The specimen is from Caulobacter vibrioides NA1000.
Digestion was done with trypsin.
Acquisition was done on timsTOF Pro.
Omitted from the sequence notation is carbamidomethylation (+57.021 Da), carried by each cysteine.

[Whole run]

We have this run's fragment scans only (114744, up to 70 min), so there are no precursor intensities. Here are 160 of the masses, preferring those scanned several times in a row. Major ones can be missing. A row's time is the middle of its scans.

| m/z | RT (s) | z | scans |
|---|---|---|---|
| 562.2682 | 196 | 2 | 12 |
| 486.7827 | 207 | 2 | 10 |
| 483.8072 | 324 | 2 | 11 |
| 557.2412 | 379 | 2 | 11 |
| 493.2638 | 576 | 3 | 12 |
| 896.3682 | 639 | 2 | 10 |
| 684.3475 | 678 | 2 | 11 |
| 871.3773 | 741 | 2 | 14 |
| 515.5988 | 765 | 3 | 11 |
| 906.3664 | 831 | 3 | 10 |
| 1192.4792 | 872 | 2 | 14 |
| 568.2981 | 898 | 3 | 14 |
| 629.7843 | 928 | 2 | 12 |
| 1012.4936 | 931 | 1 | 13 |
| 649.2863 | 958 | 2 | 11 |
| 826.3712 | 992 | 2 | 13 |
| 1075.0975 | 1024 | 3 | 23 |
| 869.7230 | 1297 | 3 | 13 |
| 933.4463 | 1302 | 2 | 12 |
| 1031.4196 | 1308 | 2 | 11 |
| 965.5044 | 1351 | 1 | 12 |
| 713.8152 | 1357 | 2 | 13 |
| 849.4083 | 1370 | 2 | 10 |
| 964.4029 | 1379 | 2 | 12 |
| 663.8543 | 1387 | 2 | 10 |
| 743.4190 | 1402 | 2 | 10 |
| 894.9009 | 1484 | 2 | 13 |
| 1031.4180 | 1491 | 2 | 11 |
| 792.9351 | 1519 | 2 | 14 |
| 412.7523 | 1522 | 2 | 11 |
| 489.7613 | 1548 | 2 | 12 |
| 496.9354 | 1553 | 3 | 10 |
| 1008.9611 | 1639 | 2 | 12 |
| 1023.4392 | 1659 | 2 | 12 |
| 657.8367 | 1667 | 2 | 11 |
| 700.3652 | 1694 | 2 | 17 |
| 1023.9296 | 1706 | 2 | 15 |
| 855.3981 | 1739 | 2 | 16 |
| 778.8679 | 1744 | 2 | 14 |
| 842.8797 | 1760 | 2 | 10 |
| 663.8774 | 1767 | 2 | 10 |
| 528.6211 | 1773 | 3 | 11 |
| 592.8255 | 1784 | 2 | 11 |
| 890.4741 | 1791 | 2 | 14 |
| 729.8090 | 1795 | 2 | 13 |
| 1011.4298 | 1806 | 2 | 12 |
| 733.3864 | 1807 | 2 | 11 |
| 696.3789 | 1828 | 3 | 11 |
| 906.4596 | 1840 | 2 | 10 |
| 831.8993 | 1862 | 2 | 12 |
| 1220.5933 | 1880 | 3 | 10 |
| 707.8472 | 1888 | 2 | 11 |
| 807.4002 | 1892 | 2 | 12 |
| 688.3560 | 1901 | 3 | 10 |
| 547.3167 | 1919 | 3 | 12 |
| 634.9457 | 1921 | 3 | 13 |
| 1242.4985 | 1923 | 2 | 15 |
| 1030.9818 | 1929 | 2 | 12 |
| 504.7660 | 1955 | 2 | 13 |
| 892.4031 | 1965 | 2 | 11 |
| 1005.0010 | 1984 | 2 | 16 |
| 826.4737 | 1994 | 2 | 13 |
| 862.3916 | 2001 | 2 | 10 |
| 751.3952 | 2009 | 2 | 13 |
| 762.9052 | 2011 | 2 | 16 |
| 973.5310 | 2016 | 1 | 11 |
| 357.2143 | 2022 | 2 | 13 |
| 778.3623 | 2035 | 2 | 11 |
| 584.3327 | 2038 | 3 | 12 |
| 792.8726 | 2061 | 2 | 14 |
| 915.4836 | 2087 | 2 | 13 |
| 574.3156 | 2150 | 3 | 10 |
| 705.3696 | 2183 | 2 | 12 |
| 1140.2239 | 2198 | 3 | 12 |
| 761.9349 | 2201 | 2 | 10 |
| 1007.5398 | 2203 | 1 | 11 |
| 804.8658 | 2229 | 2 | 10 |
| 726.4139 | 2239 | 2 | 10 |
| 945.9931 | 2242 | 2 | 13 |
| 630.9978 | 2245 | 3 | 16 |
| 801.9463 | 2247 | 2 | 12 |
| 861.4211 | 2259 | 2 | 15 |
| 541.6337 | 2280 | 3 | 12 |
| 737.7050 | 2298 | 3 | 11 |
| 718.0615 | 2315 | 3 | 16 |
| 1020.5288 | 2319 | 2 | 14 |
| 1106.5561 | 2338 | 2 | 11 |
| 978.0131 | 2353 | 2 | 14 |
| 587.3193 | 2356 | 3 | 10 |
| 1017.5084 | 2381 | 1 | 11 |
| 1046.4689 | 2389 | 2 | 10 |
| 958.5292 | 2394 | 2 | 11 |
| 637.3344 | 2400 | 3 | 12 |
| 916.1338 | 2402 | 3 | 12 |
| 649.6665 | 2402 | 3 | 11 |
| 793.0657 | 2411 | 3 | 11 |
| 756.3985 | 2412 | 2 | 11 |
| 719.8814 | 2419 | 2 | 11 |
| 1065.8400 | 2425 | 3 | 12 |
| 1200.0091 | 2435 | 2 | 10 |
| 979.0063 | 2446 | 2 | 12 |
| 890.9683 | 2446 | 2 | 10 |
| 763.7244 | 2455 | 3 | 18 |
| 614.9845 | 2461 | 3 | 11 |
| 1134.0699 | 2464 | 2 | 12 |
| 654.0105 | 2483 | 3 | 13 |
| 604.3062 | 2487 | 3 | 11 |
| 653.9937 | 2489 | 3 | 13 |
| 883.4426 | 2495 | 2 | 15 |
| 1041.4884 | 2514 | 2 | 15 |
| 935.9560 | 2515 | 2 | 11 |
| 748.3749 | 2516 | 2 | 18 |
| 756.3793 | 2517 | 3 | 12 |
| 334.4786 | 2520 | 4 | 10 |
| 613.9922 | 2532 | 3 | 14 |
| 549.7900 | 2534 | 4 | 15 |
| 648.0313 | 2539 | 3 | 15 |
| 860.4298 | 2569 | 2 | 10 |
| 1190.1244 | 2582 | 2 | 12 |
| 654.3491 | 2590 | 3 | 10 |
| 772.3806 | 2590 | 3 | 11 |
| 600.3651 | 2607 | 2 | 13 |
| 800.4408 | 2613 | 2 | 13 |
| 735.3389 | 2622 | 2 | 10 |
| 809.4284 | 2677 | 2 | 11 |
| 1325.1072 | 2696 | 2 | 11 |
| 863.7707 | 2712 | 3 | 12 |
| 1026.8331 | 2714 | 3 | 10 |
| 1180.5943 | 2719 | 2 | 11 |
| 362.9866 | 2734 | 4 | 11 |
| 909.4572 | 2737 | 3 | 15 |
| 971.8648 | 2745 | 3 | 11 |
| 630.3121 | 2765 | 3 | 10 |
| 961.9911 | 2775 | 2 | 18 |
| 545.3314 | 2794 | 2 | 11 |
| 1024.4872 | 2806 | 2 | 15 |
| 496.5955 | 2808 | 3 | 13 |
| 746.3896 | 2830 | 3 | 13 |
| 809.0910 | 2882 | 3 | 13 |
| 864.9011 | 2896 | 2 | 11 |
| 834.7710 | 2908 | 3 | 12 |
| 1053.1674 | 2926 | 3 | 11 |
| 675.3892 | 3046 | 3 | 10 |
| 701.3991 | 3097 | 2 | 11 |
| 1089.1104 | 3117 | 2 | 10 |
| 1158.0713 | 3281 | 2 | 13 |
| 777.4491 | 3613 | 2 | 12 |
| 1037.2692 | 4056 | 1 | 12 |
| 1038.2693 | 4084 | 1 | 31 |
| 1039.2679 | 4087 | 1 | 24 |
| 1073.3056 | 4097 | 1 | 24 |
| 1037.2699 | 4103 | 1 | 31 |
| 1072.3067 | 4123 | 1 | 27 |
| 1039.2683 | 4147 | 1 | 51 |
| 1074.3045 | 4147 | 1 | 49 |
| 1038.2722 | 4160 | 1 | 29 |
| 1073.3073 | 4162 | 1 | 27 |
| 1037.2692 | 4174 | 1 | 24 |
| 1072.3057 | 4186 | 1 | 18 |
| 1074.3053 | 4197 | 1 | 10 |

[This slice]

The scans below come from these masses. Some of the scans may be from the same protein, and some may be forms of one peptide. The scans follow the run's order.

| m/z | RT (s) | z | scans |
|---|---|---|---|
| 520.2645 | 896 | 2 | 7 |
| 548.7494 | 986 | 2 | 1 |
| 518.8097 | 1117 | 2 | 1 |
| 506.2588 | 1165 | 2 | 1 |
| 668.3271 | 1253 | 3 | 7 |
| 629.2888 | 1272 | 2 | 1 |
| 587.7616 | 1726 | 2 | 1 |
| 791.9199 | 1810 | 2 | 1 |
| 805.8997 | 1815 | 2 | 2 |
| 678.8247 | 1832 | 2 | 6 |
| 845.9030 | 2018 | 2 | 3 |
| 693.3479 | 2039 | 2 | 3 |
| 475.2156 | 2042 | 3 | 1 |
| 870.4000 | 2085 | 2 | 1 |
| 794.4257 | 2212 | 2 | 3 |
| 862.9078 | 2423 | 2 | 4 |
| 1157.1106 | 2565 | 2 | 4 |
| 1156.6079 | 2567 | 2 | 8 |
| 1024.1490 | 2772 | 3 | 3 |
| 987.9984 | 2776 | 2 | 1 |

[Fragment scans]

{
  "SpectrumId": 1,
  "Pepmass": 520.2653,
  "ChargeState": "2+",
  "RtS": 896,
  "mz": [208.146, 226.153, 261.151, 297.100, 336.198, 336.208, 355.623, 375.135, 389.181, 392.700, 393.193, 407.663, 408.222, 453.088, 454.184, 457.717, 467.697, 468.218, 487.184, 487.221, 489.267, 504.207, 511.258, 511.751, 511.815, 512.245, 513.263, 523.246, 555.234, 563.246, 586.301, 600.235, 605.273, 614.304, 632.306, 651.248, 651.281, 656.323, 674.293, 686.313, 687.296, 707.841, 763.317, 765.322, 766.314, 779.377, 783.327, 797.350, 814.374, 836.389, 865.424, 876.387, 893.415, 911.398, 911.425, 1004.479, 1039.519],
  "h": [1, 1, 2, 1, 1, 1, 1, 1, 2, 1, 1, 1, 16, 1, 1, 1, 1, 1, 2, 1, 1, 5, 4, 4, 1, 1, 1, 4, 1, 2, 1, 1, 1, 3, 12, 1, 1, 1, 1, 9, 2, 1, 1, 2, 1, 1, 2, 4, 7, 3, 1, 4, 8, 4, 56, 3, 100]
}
Explained peaks: 261.151 y3 +GGK, 408.222 y4 +F, 523.246 y5 +D, 686.313 y6 +Y, 814.374 y7 +Q, 911.425 y8 +P, 226.153 b2 +KP, 632.306 b5 +QYD, 779.377 b6 +F, 836.389 b7 +G, 893.415 b8 +G, 797.350 y7-NH3, 208.146 b2-H2O, 336.198 b3-H2O, 614.304 b5-H2O, 876.387 b8-NH3, 865.424 a8, 511.258 precursor-H2O++, 511.751 precursor-NH3++, 1039.519 precursor, 389.181 int(PQY), 504.207 int(PQYD)
Peptide call: KPQYDFGGK (prob. 0.99)
Protein: TonB-dependent receptor (CCNA_01042, A0A0H3C705)

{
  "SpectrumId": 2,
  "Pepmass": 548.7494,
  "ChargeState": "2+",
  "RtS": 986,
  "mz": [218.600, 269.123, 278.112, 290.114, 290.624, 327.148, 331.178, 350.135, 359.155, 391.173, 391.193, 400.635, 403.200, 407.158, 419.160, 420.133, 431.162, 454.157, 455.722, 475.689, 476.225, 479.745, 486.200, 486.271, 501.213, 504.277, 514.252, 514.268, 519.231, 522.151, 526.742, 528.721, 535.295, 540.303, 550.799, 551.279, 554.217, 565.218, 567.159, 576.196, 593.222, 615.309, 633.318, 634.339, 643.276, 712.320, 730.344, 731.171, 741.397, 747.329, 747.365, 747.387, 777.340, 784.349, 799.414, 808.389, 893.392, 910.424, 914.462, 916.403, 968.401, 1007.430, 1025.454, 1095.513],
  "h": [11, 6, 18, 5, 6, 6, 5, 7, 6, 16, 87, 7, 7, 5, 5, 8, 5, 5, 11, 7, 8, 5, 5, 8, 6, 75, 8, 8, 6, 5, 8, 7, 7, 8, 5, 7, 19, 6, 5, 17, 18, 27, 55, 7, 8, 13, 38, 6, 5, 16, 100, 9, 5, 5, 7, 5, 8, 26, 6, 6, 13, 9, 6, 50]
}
Explained peaks: 391.193 y3 +SER, 504.277 y4 +I, 633.318 y5 +E, 747.365 y6 +N, 910.424 y7 +Y, 455.722 y7++, 1025.454 y8 +D, 350.135 b3 +ADY, 593.222 b5 +NE, 486.271 y4-H2O, 615.309 y5-H2O, 730.344 y6-NH3, 893.392 y7-NH3, 576.196 b5-NH3, 278.112 int(YN), 407.158 int(YNE)
Peptide call: ADYNEISER (prob. 0.99)
Protein: TonB-dependent receptor (CCNA_01042, A0A0H3C705)

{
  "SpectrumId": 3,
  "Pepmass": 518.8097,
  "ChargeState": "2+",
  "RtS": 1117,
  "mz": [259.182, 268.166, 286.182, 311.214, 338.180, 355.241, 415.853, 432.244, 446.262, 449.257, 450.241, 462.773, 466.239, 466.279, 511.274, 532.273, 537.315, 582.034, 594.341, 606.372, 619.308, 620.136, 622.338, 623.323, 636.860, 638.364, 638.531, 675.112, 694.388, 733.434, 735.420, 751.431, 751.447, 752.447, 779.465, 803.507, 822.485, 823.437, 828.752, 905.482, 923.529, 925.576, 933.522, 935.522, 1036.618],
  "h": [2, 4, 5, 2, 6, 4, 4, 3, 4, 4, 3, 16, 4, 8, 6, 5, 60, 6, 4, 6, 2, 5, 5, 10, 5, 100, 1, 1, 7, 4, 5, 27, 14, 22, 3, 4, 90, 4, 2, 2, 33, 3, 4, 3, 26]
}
Explained peaks: 466.279 y3 +YRK, 537.315 y4 +A, 638.364 y5 +T, 751.447 y6 +I, 822.485 y7 +A, 923.529 y8 +T, 733.434 y6-H2O, 268.166 b3-H2O, 1036.618 precursor
Peptide call: LTAITAYRK (prob. 0.99)
Protein: TonB-dependent receptor (CCNA_01042, A0A0H3C705)

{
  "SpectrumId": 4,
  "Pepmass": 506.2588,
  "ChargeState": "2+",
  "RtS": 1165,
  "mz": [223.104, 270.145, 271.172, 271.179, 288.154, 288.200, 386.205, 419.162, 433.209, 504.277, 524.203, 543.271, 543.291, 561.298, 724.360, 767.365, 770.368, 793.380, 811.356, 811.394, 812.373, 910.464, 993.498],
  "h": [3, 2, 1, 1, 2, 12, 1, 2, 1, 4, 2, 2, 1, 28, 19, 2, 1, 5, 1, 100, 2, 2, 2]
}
Explained peaks: 288.200 y2 +IR, 504.277 y4 +TD, 561.298 y5 +G, 724.360 y6 +Y, 811.394 y7 +S, 910.464 y8 +V, 288.154 b3 +TVS, 271.179 y2-NH3, 386.205 y3-NH3, 543.291 y5-H2O, 793.380 y7-H2O, 270.145 b3-H2O, 433.209 b4-H2O
Peptide call: TVSYGTDIR (prob. 0.99)
Protein: TonB-dependent receptor (CCNA_01042, A0A0H3C705)

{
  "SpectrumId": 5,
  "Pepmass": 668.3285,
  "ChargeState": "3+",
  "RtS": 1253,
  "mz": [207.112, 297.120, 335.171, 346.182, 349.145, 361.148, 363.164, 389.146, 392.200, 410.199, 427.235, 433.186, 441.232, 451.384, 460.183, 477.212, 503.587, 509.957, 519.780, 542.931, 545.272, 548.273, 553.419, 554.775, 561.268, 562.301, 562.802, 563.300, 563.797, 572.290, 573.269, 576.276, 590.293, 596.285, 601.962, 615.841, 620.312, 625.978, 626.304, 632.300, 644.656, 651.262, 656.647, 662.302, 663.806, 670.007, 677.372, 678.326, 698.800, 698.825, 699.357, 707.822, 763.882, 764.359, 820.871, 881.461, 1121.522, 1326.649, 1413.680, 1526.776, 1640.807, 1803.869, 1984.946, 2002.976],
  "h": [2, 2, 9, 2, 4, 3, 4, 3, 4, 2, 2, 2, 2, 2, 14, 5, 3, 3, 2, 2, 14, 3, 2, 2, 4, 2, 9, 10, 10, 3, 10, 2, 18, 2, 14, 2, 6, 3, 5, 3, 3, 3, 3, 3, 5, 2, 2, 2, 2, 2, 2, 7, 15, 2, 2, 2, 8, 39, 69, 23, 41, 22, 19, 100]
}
Explained peaks: 881.461 y9, 441.232 y9++, 562.802 y11++ +SR, 620.312 y12++ +D, 1326.649 y13 +S, 1413.680 y14 +S, 1526.776 y15 +L, 763.882 y15++, 1640.807 y16 +N, 1803.869 y17 +Y, 601.962 y17+++, 363.164 b4, 477.212 b5 +N, 590.293 b6 +L, 764.359 b8 +SS, 698.825 y14-NH3++, 460.183 b5-NH3, 572.290 b6-H2O, 573.269 b6-NH3, 335.171 a4, 562.301 a6, 2002.976 precursor, 563.300 y11++ iso1, 563.797 y11++ iso2
Peptide call: AGAYNLSSDSRPPNANGVGR (prob. 0.90)
Protein: TonB-dependent receptor (CCNA_01042, A0A0H3C705)

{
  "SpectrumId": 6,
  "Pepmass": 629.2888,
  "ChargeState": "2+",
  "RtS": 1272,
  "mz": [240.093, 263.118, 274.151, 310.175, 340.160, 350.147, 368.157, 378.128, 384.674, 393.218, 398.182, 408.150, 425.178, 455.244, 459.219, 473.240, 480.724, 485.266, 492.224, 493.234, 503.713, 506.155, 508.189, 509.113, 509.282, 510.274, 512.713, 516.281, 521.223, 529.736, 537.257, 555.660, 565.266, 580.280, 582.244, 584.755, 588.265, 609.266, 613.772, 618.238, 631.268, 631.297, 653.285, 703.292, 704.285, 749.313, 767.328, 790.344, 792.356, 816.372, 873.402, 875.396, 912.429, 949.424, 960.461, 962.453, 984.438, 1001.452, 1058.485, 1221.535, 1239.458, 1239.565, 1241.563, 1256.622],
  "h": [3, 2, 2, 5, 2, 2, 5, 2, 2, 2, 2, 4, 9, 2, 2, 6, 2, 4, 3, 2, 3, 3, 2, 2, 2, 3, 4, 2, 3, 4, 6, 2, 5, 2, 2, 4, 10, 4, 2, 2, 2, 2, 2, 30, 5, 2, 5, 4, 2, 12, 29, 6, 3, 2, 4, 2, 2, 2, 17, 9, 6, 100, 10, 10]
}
Explained peaks: 310.175 y2 +YK, 473.240 y3 +Y, 588.265 y4 +D, 703.292 y5 +D, 816.372 y6 +I, 873.402 y7 +G, 1001.452 y8 +Q, 1058.485 y9 +G, 529.736 y9++, 565.266 y10++ +A, 984.438 y8-NH3, 492.224 y8-H2O++, 521.223 y9-NH3++, 240.093 b3-NH3, 368.157 b4-NH3, 425.178 b5-NH3, 653.285 b7-NH3, 767.328 b8-H2O
Peptide call: QAGQGIDDYYK (prob. 0.99)
Protein: TonB-dependent receptor (CCNA_01042, A0A0H3C705)

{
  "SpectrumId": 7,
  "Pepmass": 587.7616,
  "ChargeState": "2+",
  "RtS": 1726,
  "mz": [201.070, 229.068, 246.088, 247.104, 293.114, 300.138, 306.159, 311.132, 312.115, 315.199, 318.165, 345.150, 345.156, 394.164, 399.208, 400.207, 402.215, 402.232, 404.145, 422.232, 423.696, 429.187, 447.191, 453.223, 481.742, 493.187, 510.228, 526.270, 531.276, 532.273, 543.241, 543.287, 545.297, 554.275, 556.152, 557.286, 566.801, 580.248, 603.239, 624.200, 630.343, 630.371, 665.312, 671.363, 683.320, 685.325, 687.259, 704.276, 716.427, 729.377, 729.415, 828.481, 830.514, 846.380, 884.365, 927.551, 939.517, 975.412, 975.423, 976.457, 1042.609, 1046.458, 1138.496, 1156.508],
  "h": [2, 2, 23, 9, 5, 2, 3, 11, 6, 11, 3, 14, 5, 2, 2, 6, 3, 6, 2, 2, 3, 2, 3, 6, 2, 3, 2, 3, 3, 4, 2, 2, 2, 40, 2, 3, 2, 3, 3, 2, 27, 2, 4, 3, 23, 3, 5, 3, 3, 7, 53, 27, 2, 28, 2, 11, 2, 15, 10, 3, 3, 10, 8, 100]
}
Explained peaks: 306.159 y2 +MR, 453.223 y3 +F, 554.275 y4 +T, 683.320 y5 +E, 846.380 y6 +Y, 423.696 y6++, 975.423 y7 +E, 1046.458 y8 +A, 665.312 y5-H2O, 311.132 b3-H2O, 312.115 b3-NH3, 603.239 b5-H2O
Peptide call: QAEYETFMR (prob. 0.99)
Protein: Glutamine synthetase (glnA2, A0A0H3CCS6)
Apparently also in the isolation window: MNVVVVESPAK (2+), giving 246.088 b2, 345.156 b3, 402.232 y4, 531.276 y5, 630.343 y6, 729.415 y7, 828.481 y8, 927.551 y9

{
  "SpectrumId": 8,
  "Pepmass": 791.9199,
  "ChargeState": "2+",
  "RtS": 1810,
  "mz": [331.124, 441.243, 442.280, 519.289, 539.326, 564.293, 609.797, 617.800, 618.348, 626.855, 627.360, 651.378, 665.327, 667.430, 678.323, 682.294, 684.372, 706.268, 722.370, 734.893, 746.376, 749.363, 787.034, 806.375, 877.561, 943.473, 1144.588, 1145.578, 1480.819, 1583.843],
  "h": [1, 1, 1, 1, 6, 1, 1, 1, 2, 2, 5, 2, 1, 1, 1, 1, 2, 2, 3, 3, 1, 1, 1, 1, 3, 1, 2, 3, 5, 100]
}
Explained peaks: 442.280 y4, 539.326 y5 +P, 667.430 y6 +K, 877.561 y8 +PL, 626.855 y11++ +PDY, 684.372 y12++ +D, 734.893 y13++ +T, 331.124 b3 +NTD, 706.268 b6 +PDY, 618.348 y11-NH3++
Peptide call: NTDPDYPLKPPIGR (prob. 0.90)
Protein: Glutamine synthetase (glnA2, A0A0H3CCS6)

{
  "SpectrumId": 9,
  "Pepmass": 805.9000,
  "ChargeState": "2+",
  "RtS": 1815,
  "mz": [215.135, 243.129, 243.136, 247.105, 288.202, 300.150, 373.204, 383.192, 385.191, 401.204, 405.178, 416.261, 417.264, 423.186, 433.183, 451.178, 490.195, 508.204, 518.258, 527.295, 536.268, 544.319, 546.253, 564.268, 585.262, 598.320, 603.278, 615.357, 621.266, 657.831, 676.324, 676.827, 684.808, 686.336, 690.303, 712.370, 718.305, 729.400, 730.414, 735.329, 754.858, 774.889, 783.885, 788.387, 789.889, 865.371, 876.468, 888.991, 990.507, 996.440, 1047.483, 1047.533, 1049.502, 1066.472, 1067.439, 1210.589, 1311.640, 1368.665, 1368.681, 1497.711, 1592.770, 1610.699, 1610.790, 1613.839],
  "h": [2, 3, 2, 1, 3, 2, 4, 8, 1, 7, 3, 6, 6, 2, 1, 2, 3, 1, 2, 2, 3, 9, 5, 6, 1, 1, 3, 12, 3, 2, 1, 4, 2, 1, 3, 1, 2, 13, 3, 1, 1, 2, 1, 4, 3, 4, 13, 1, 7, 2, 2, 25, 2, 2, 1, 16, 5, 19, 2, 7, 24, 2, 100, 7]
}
Explained peaks: 288.202 y2 +LR, 416.261 y3 +Q, 544.319 y4 +Q, 615.357 y5 +A, 729.400 y6 +N, 876.468 y7 +F, 990.507 y8 +N, 1047.533 y9 +G, 1210.589 y10 +Y, 1311.640 y11 +T, 1368.665 y12 +G, 1497.711 y13 +E, 243.136 b2 +IE, 401.204 b4 +GT, 564.268 b5 +Y, 735.329 b7 +GN, 996.440 b9 +FN, 527.295 y4-NH3, 712.370 y6-NH3, 676.324 y12-NH3++, 383.192 b4-H2O, 546.253 b5-H2O, 603.278 b6-H2O, 718.305 b7-NH3, 865.371 b8-NH3, 536.268 a5, 1610.790 precursor, 433.183 int(GNFN), 451.178 int(EGTY)
Peptide call: IEGTYGNFNAQQLR (prob. 0.99)
Protein: TonB-dependent receptor (CCNA_01042, A0A0H3C705)

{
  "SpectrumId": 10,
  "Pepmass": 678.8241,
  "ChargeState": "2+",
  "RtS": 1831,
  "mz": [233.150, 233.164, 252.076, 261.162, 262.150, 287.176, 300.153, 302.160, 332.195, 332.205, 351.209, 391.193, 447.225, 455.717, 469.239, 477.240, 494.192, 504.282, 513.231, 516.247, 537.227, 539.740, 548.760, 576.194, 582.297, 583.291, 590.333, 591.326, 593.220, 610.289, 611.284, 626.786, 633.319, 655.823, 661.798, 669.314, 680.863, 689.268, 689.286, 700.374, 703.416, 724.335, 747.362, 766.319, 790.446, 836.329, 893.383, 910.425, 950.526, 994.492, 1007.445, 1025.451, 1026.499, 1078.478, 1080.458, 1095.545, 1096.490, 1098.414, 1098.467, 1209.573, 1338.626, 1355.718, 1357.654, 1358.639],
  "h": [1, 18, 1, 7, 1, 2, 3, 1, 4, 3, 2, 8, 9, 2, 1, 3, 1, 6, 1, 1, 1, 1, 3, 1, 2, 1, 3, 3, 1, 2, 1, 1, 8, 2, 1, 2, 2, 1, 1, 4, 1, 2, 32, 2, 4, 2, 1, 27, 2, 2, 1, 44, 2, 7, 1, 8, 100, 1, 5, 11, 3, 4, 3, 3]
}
Compared with scan 2, the neutral mass is about 260.15 Da heavier. Recurring here: that scan's y3, y4, y5, y6, y7, y7++ and y8. Moved by the same mass: that scan's b3 to 610.289 (b5 here).
Explained peaks: 391.193 y3 +SER, 504.282 y4 +I, 633.319 y5 +E, 747.362 y6 +N, 910.425 y7 +Y, 455.717 y7++, 1025.451 y8 +D, 513.231 y8++, 1096.490 y9 +A, 1209.573 y10 +I, 261.162 b2 +FI, 332.195 b3 +A, 447.225 b4 +D, 610.289 b5 +Y, 724.335 b6 +N, 1007.445 y8-H2O, 1078.478 y9-H2O, 539.740 y9-H2O++, 233.164 a2, 300.153 int(IAD)
Peptide call: FIADYNEISER (prob. 0.99)
Protein: TonB-dependent receptor (CCNA_01042, A0A0H3C705)
Apparently also in the isolation window: METGM[Oxidation]SLLNSTR (2+), giving 477.240 y4, 790.446 y7, 994.492 y9, 1095.545 y10

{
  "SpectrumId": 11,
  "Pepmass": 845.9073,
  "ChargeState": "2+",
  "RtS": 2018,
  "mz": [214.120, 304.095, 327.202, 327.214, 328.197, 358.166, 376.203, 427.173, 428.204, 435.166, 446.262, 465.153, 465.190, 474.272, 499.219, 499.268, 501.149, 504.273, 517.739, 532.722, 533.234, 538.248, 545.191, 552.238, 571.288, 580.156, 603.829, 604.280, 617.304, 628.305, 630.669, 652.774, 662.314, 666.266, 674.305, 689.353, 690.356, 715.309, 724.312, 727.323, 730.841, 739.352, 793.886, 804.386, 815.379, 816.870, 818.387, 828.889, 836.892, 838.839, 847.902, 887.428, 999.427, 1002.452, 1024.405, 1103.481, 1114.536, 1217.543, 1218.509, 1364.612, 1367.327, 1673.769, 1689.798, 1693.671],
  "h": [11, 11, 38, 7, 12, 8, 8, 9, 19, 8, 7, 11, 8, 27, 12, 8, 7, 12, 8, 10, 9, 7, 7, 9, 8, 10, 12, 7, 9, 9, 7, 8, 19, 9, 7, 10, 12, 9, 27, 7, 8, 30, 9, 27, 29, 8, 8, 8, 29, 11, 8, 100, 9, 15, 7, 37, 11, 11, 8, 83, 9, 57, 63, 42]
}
Explained peaks: 887.428 y8, 1002.452 y9 +D, 1103.481 y10 +T, 1217.543 y11 +N, 1364.612 y12 +F, 739.352 y13++ +I, 214.120 b2 +NV, 327.202 b3 +I, 474.272 b4 +F, 689.353 b6 +NT, 804.386 b7 +D, 674.305 y12-NH3++, 730.841 y13-NH3++, 571.288 b5-NH3, 836.892 precursor-H2O++
Peptide call: NVIFNTDPENDLSGR (prob. 0.90)
Protein: TonB-dependent receptor (CCNA_01042, A0A0H3C705) (or a close relative)

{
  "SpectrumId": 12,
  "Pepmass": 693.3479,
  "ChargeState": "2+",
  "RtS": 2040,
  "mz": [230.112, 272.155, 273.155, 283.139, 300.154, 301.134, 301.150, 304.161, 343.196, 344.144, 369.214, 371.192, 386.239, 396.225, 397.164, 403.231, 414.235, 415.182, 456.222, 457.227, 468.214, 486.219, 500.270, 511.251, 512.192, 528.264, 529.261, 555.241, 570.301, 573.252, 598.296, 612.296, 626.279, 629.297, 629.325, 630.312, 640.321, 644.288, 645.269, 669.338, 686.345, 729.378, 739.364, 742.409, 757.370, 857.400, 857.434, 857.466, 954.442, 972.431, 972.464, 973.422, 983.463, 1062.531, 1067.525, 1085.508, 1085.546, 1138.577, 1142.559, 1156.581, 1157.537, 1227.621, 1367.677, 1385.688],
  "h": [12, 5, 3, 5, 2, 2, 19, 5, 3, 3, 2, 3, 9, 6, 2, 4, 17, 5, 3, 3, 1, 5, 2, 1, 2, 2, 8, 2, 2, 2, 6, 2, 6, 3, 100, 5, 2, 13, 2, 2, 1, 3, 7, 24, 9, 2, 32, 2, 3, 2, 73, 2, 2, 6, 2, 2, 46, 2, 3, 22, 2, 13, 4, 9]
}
Explained peaks: 304.161 y2 +ER, 403.231 y3 +V, 629.325 y5 +PE, 742.409 y6 +L, 857.434 y7 +D, 972.464 y8 +D, 1085.546 y9 +L, 1156.581 y10 +A, 1227.621 y11 +A, 230.112 b3 +SAA, 301.150 b4 +A, 414.235 b5 +L, 529.261 b6 +D, 644.288 b7 +D, 757.370 b8 +L, 983.463 b10 +PE, 612.296 y5-NH3, 1138.577 y10-H2O, 283.139 b4-H2O, 396.225 b5-H2O, 511.251 b6-H2O, 626.279 b7-H2O, 739.364 b8-H2O, 273.155 a4, 386.239 a5, 729.378 a8, 1385.688 precursor, 300.154 int(ALD), 344.144 int(LDD), 371.192 int(AALD), 415.182 int(ALDD), 457.227 int(LDDL)
Peptide call: SAAALDDLPEVER (prob. 0.99)
Protein: TonB-dependent receptor (CCNA_01042, A0A0H3C705)

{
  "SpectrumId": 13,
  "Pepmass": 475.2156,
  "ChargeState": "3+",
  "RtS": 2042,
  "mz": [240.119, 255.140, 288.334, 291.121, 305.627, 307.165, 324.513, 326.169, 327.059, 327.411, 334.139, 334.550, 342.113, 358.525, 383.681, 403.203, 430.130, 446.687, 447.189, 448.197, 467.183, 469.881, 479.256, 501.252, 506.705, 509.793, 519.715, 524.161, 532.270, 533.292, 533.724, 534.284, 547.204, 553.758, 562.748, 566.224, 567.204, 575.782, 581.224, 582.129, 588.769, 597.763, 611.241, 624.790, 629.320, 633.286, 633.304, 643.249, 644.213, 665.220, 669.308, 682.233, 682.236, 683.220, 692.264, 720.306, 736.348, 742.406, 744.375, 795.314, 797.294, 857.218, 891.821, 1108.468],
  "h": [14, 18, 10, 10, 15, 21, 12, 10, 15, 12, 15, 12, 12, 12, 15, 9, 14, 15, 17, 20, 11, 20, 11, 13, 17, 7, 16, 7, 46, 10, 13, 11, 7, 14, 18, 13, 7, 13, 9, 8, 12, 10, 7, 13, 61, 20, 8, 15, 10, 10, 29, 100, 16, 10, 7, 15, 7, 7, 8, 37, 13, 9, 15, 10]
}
Relative to scan 12, the neutral mass is about 37.94 Da heavier. Shared peaks include scan 12's y5 and y6. Shifted by that mass: that scan's b7 to 682.236, b8 to 795.314.
Explained peaks: 532.270 y4, 629.320 y5 +P, 742.406 y6 +L, 448.197 y7++ +D[Cation:Ca], 597.763 y10++ +ALD, 633.286 y11++ +A, 682.236 b7, 795.314 b8 +L, 588.769 y10-H2O++, 326.169 int(PEV)
Peptide call: SAAALDDLPEVER + a calcium ion in place of two protons (+37.947 Da) (site open) (prob. 0.90)
Protein: TonB-dependent receptor (CCNA_01042, A0A0H3C705)

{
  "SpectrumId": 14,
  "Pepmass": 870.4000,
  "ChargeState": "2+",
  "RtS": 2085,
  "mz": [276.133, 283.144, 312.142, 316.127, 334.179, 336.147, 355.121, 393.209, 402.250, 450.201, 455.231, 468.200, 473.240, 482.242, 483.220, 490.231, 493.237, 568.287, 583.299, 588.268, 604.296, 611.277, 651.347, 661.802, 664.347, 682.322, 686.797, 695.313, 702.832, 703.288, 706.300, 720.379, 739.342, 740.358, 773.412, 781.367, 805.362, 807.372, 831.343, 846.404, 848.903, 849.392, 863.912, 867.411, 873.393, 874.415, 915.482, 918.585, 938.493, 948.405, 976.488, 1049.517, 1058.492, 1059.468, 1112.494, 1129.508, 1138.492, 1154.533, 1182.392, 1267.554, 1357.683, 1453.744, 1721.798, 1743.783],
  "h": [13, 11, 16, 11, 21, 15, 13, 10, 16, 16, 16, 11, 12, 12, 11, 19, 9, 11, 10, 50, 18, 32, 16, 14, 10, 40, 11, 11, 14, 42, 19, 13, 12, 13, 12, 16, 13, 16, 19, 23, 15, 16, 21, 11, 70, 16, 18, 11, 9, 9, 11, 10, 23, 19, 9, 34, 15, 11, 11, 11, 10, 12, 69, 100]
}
Compared with scan 6, this peptide measures about 482.22 Da heavier. The peaks in common include scan 6's y3, y4, y5, y7 and y9.
Explained peaks: 473.240 y3 +YYK, 588.268 y4 +D, 703.288 y5 +D, 873.393 y7 +GI, 1058.492 y9 +GQ, 1129.508 y10 +A, 702.832 y12++ +FQ, 483.220 b4, 611.277 b5 +Q, 682.322 b6 +A, 739.342 b7 +G, 867.411 b8 +Q, 1267.554 b12, 455.231 y3-H2O, 1112.494 y10-NH3, 849.392 b8-H2O
Peptide call: ATYFQAGQGIDDYYK (prob. 0.99)
Protein: TonB-dependent receptor (CCNA_01042, A0A0H3C705)

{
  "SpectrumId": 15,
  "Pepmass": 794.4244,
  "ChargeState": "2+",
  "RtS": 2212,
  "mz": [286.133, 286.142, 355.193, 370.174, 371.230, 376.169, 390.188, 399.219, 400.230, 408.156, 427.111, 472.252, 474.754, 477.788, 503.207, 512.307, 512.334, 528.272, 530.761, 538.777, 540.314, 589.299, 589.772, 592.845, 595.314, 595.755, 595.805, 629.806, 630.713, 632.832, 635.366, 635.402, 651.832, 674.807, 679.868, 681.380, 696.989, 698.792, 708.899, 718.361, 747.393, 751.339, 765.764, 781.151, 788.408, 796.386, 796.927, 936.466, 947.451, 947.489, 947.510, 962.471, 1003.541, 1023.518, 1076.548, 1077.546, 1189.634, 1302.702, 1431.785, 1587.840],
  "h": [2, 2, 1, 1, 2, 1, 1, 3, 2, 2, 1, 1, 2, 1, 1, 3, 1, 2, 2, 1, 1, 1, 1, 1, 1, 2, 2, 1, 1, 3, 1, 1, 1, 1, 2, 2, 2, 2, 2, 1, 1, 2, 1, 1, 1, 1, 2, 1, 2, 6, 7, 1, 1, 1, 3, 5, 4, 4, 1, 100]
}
Explained peaks: 947.489 y8, 1076.548 y9 +E, 538.777 y9++, 1189.634 y10 +I, 595.314 y10++, 1302.702 y11 +L, 286.142 b3 +GDL, 399.219 b4 +L, 512.307 b5 +I, 376.169 y3-NH3, 936.466 b9-H2O, 632.832 b12-H2O++, 371.230 a4, 1587.840 precursor
Peptide call: GDLLIEPTDKLSMR (prob. 0.90)
Protein: TonB-dependent receptor (CCNA_01042, A0A0H3C705)

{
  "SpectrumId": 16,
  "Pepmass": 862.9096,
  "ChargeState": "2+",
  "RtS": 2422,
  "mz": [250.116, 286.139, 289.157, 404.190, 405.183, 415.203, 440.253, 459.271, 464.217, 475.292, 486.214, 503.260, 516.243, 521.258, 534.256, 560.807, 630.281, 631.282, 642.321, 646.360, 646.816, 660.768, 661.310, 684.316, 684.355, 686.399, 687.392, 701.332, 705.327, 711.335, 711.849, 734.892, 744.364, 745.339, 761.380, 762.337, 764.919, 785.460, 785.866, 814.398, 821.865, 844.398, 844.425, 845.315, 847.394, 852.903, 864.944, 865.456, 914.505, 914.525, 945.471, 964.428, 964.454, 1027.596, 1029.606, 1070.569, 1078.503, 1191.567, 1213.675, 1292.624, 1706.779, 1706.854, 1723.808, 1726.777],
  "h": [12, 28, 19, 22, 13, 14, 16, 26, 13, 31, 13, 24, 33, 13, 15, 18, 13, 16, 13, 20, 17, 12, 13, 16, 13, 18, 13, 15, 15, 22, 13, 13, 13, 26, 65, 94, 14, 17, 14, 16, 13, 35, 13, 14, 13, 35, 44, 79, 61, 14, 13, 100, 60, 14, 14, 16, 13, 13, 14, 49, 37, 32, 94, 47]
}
Explained peaks: 289.157 y2 +NR, 404.190 y3 +N[Deamidated], 503.260 y4 +V, 705.327 y6 +SD, 762.337 y7 +G, 964.428 y9 +TT, 1191.567 y11 +NL, 1292.624 y12 +T, 646.816 y12++, 286.139 b3 +DGL, 534.256 b5 +FT, 761.380 b7 +NL, 711.335 y13-H2O++, 415.203 b4-H2O, 516.243 b5-H2O, 630.281 b6-H2O, 631.282 b6-NH3, 744.364 b7-NH3, 844.425 b8-H2O, 945.471 b9-H2O
Peptide call: DGLFTNLTTGSDVN[Deamidated]NR (prob. 0.65) or DGLFTNLTTGSDVNN[Deamidated]R (prob. 0.30)
Too few site-determining ions to place the modification firmly.
Protein: TonB-dependent receptor (CCNA_01042, A0A0H3C705)

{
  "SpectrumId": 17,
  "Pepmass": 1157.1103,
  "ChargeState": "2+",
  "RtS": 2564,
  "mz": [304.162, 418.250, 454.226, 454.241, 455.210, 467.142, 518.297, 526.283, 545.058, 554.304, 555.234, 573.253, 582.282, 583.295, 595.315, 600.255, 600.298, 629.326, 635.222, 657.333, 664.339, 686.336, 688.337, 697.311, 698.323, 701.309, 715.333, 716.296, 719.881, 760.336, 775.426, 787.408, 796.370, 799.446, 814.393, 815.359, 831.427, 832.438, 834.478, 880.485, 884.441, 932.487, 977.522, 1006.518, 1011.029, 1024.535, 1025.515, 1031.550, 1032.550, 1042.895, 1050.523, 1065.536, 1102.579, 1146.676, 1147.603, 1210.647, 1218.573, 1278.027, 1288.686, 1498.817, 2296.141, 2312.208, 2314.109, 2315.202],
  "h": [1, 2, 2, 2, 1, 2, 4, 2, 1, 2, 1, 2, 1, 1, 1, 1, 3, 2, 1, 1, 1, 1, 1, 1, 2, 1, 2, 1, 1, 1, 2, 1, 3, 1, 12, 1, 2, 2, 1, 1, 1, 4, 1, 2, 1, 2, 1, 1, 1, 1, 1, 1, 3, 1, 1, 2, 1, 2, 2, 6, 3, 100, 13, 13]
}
Explained peaks: 304.162 y2 +ER, 518.297 y4 +TI, 831.427 y7 +GQQ, 932.487 y8 +T, 1031.550 y9 +V, 1102.579 y10 +A, 1288.686 y12 +SV, 1498.817 y14 +PI, 799.446 y15++ +V, 977.522 y18++ +LQD, 600.298 b5, 715.333 b6 +D, 814.393 b7 +V, 1024.535 b9 +PI, 1210.647 b11 +SV, 629.326 y5-NH3, 454.226 b4-H2O, 455.210 b4-NH3, 582.282 b5-H2O, 697.311 b6-H2O, 796.370 b7-H2O, 1006.518 b9-H2O, 1147.603 precursor-H2O++, 2312.208 precursor, 1032.550 y9 iso1
Peptide call: EQTLQDVPISVAVTGQQTIER as its M+1 isotope (prob. 0.90)
Protein: TonB-dependent receptor (CCNA_01042, A0A0H3C705)

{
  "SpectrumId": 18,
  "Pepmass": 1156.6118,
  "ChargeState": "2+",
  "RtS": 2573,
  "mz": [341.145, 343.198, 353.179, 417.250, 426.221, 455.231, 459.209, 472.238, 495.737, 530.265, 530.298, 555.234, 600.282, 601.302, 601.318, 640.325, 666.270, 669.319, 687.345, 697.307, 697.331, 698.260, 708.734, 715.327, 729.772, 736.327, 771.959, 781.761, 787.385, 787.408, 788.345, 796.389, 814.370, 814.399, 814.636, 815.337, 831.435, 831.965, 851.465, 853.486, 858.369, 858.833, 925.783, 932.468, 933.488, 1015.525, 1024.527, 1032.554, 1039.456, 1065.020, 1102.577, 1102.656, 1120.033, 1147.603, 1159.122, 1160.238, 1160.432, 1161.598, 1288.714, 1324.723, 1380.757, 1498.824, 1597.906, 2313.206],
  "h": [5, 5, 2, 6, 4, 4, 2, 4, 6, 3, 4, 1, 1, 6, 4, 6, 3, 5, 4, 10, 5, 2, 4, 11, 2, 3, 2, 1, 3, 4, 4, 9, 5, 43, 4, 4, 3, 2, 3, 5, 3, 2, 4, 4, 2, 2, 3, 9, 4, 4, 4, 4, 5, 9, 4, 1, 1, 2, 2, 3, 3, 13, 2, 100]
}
Explained peaks: 417.250 y3 +IER, 831.435 y7, 932.468 y8 +T, 1102.577 y10 +AV, 1498.824 y14, 1597.906 y15 +V, 472.238 b4, 715.327 b6 +QD, 814.399 b7 +V, 1024.527 b9 +PI, 1380.757 b13, 341.145 b3-H2O, 697.307 b6-H2O, 796.389 b7-H2O, 1147.603 precursor-H2O++, 343.198 int(QTL)
Peptide call: EQTLQDVPISVAVTGQQTIER (prob. 0.90)
Protein: TonB-dependent receptor (CCNA_01042, A0A0H3C705)

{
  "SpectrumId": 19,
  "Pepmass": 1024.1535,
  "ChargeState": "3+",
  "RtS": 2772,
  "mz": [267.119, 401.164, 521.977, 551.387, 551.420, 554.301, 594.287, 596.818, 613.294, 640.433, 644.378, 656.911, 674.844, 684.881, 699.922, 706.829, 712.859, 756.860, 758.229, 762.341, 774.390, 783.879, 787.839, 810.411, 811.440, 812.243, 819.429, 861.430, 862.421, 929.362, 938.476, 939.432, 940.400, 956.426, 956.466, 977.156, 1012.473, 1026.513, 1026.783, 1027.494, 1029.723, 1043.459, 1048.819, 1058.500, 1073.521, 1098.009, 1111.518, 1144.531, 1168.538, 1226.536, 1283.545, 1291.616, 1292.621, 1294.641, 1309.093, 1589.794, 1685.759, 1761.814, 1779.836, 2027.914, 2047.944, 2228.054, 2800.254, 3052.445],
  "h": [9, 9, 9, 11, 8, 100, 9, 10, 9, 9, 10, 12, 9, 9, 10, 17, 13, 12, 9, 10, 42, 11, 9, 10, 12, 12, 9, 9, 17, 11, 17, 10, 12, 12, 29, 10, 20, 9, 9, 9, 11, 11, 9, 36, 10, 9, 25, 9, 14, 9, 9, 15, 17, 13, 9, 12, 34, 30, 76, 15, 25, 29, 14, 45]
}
Explained peaks: 554.301 y5, 774.390 y7 +GY, 861.430 y8 +S, 1111.518 y10 +SY, 1168.538 y11 +G, 1283.545 y12 +D, 1779.836 y17, 2027.914 y19 +TF, 2228.054 y21 +IS, 956.466 b9, 1144.531 b11 +ST, 1291.616 b12 +F, 1761.814 y17-H2O, 938.476 b9-H2O, 939.432 b9-NH3, 401.164 int(DDGL), 1292.621 b12 iso1
Peptide call: NLTNDDGLISTFPTVAQDGSYSGYPNAPR (prob. 0.90)
Protein: TonB-dependent receptor (CCNA_01042, A0A0H3C705)

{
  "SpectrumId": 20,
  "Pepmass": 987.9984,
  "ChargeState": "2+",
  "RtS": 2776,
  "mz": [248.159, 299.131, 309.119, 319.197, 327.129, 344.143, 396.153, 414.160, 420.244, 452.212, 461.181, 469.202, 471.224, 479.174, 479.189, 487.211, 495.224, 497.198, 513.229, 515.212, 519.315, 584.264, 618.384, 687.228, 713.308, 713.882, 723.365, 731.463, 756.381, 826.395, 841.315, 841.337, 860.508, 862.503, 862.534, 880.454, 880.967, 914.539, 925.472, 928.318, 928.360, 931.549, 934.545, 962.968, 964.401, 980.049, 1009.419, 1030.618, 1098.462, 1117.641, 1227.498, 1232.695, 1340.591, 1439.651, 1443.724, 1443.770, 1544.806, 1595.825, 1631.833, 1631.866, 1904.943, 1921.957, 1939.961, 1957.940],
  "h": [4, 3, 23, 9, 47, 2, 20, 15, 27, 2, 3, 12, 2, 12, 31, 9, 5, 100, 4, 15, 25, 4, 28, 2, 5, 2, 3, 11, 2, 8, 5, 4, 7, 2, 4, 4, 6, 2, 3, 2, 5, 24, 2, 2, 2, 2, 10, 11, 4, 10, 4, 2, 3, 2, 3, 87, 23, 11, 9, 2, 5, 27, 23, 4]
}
Explained peaks: 248.159 y2 +TK, 319.197 y3 +A, 420.244 y4 +T, 519.315 y5 +V, 618.384 y6 +V, 731.463 y7 +I, 860.508 y8 +E, 931.549 y9 +A, 1030.618 y10 +V, 1117.641 y11 +S, 1443.770 y14 +PDN, 1544.806 y15 +T, 1631.833 y16 +S, 880.454 y17++ +Q, 713.882 y14-NH3++, 327.129 b3-NH3, 414.160 b4-NH3, 515.212 b5-NH3, 841.337 b8-NH3, 928.360 b9-NH3, 1098.462 b11-NH3, 1227.498 b12-NH3, 1340.591 b13-NH3, 1439.651 b14-NH3, 513.229 int(PDNSV), 584.264 int(PDNSVA)
Peptide call: QSQSTPDNSVAEIVVTATK (prob. 0.99)
Protein: TonB-dependent receptor (CCNA_01042, A0A0H3C705)

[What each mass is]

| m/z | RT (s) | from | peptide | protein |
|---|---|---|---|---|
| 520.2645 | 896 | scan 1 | KPQYDFGGK | TonB-dependent receptor (A0A0H3C705) |
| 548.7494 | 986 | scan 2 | ADYNEISER | TonB-dependent receptor (A0A0H3C705) |
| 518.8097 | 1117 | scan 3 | LTAITAYRK | TonB-dependent receptor (A0A0H3C705) |
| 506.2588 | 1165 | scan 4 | TVSYGTDIR | TonB-dependent receptor (A0A0H3C705) |
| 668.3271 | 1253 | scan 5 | AGAYNLSSDSRPPNANGVGR | TonB-dependent receptor (A0A0H3C705) |
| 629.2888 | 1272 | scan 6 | QAGQGIDDYYK | TonB-dependent receptor (A0A0H3C705) |
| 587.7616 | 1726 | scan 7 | QAEYETFMR | glnA2 |
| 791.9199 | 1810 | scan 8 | NTDPDYPLKPPIGR | glnA2 |
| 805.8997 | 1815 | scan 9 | IEGTYGNFNAQQLR | TonB-dependent receptor (A0A0H3C705) |
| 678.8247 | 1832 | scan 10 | FIADYNEISER | TonB-dependent receptor (A0A0H3C705) |
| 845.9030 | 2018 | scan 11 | NVIFNTDPENDLSGR | TonB-dependent receptor (A0A0H3C705) (or a close relative) |
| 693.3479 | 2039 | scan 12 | SAAALDDLPEVER | TonB-dependent receptor (A0A0H3C705) |
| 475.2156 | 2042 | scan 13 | SAAALDDLPEVER + a calcium ion in place of two protons (+37.947 Da) (site open) | TonB-dependent receptor (A0A0H3C705) |
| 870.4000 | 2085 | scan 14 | ATYFQAGQGIDDYYK | TonB-dependent receptor (A0A0H3C705) |
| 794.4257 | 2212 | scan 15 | GDLLIEPTDKLSMR | TonB-dependent receptor (A0A0H3C705) |
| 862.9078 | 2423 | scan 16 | DGLFTNLTTGSDVN[Deamidated]NR (site uncertain) | TonB-dependent receptor (A0A0H3C705) |
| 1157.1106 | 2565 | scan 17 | EQTLQDVPISVAVTGQQTIER as its M+1 isotope | TonB-dependent receptor (A0A0H3C705) |
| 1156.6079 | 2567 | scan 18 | EQTLQDVPISVAVTGQQTIER | TonB-dependent receptor (A0A0H3C705) |
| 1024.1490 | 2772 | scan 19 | NLTNDDGLISTFPTVAQDGSYSGYPNAPR | TonB-dependent receptor (A0A0H3C705) |
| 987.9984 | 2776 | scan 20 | QSQSTPDNSVAEIVVTATK | TonB-dependent receptor (A0A0H3C705) |

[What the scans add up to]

- Scans 1, 2, 3, 4, 5, 6, 9, 10, 11, 12, 13, 14, 15, 16, 17, 18, 19 and 20: 16 peptides of TonB-dependent receptor (CCNA_01042, A0A0H3C705). These scans cover residues 23-41, 43-63, 122-134, 161-183, 206-221, 228-252, 286-300, 315-323, 383-391, 441-455, 581-600 and 793-821 of its 831 residues. 1 of the peptides could also come from a close relative.
- Scans 7 and 8: 2 peptides of Glutamine synthetase (glnA2, A0A0H3CCS6). These scans cover residues 164-177 and 443-451 of its 465 residues.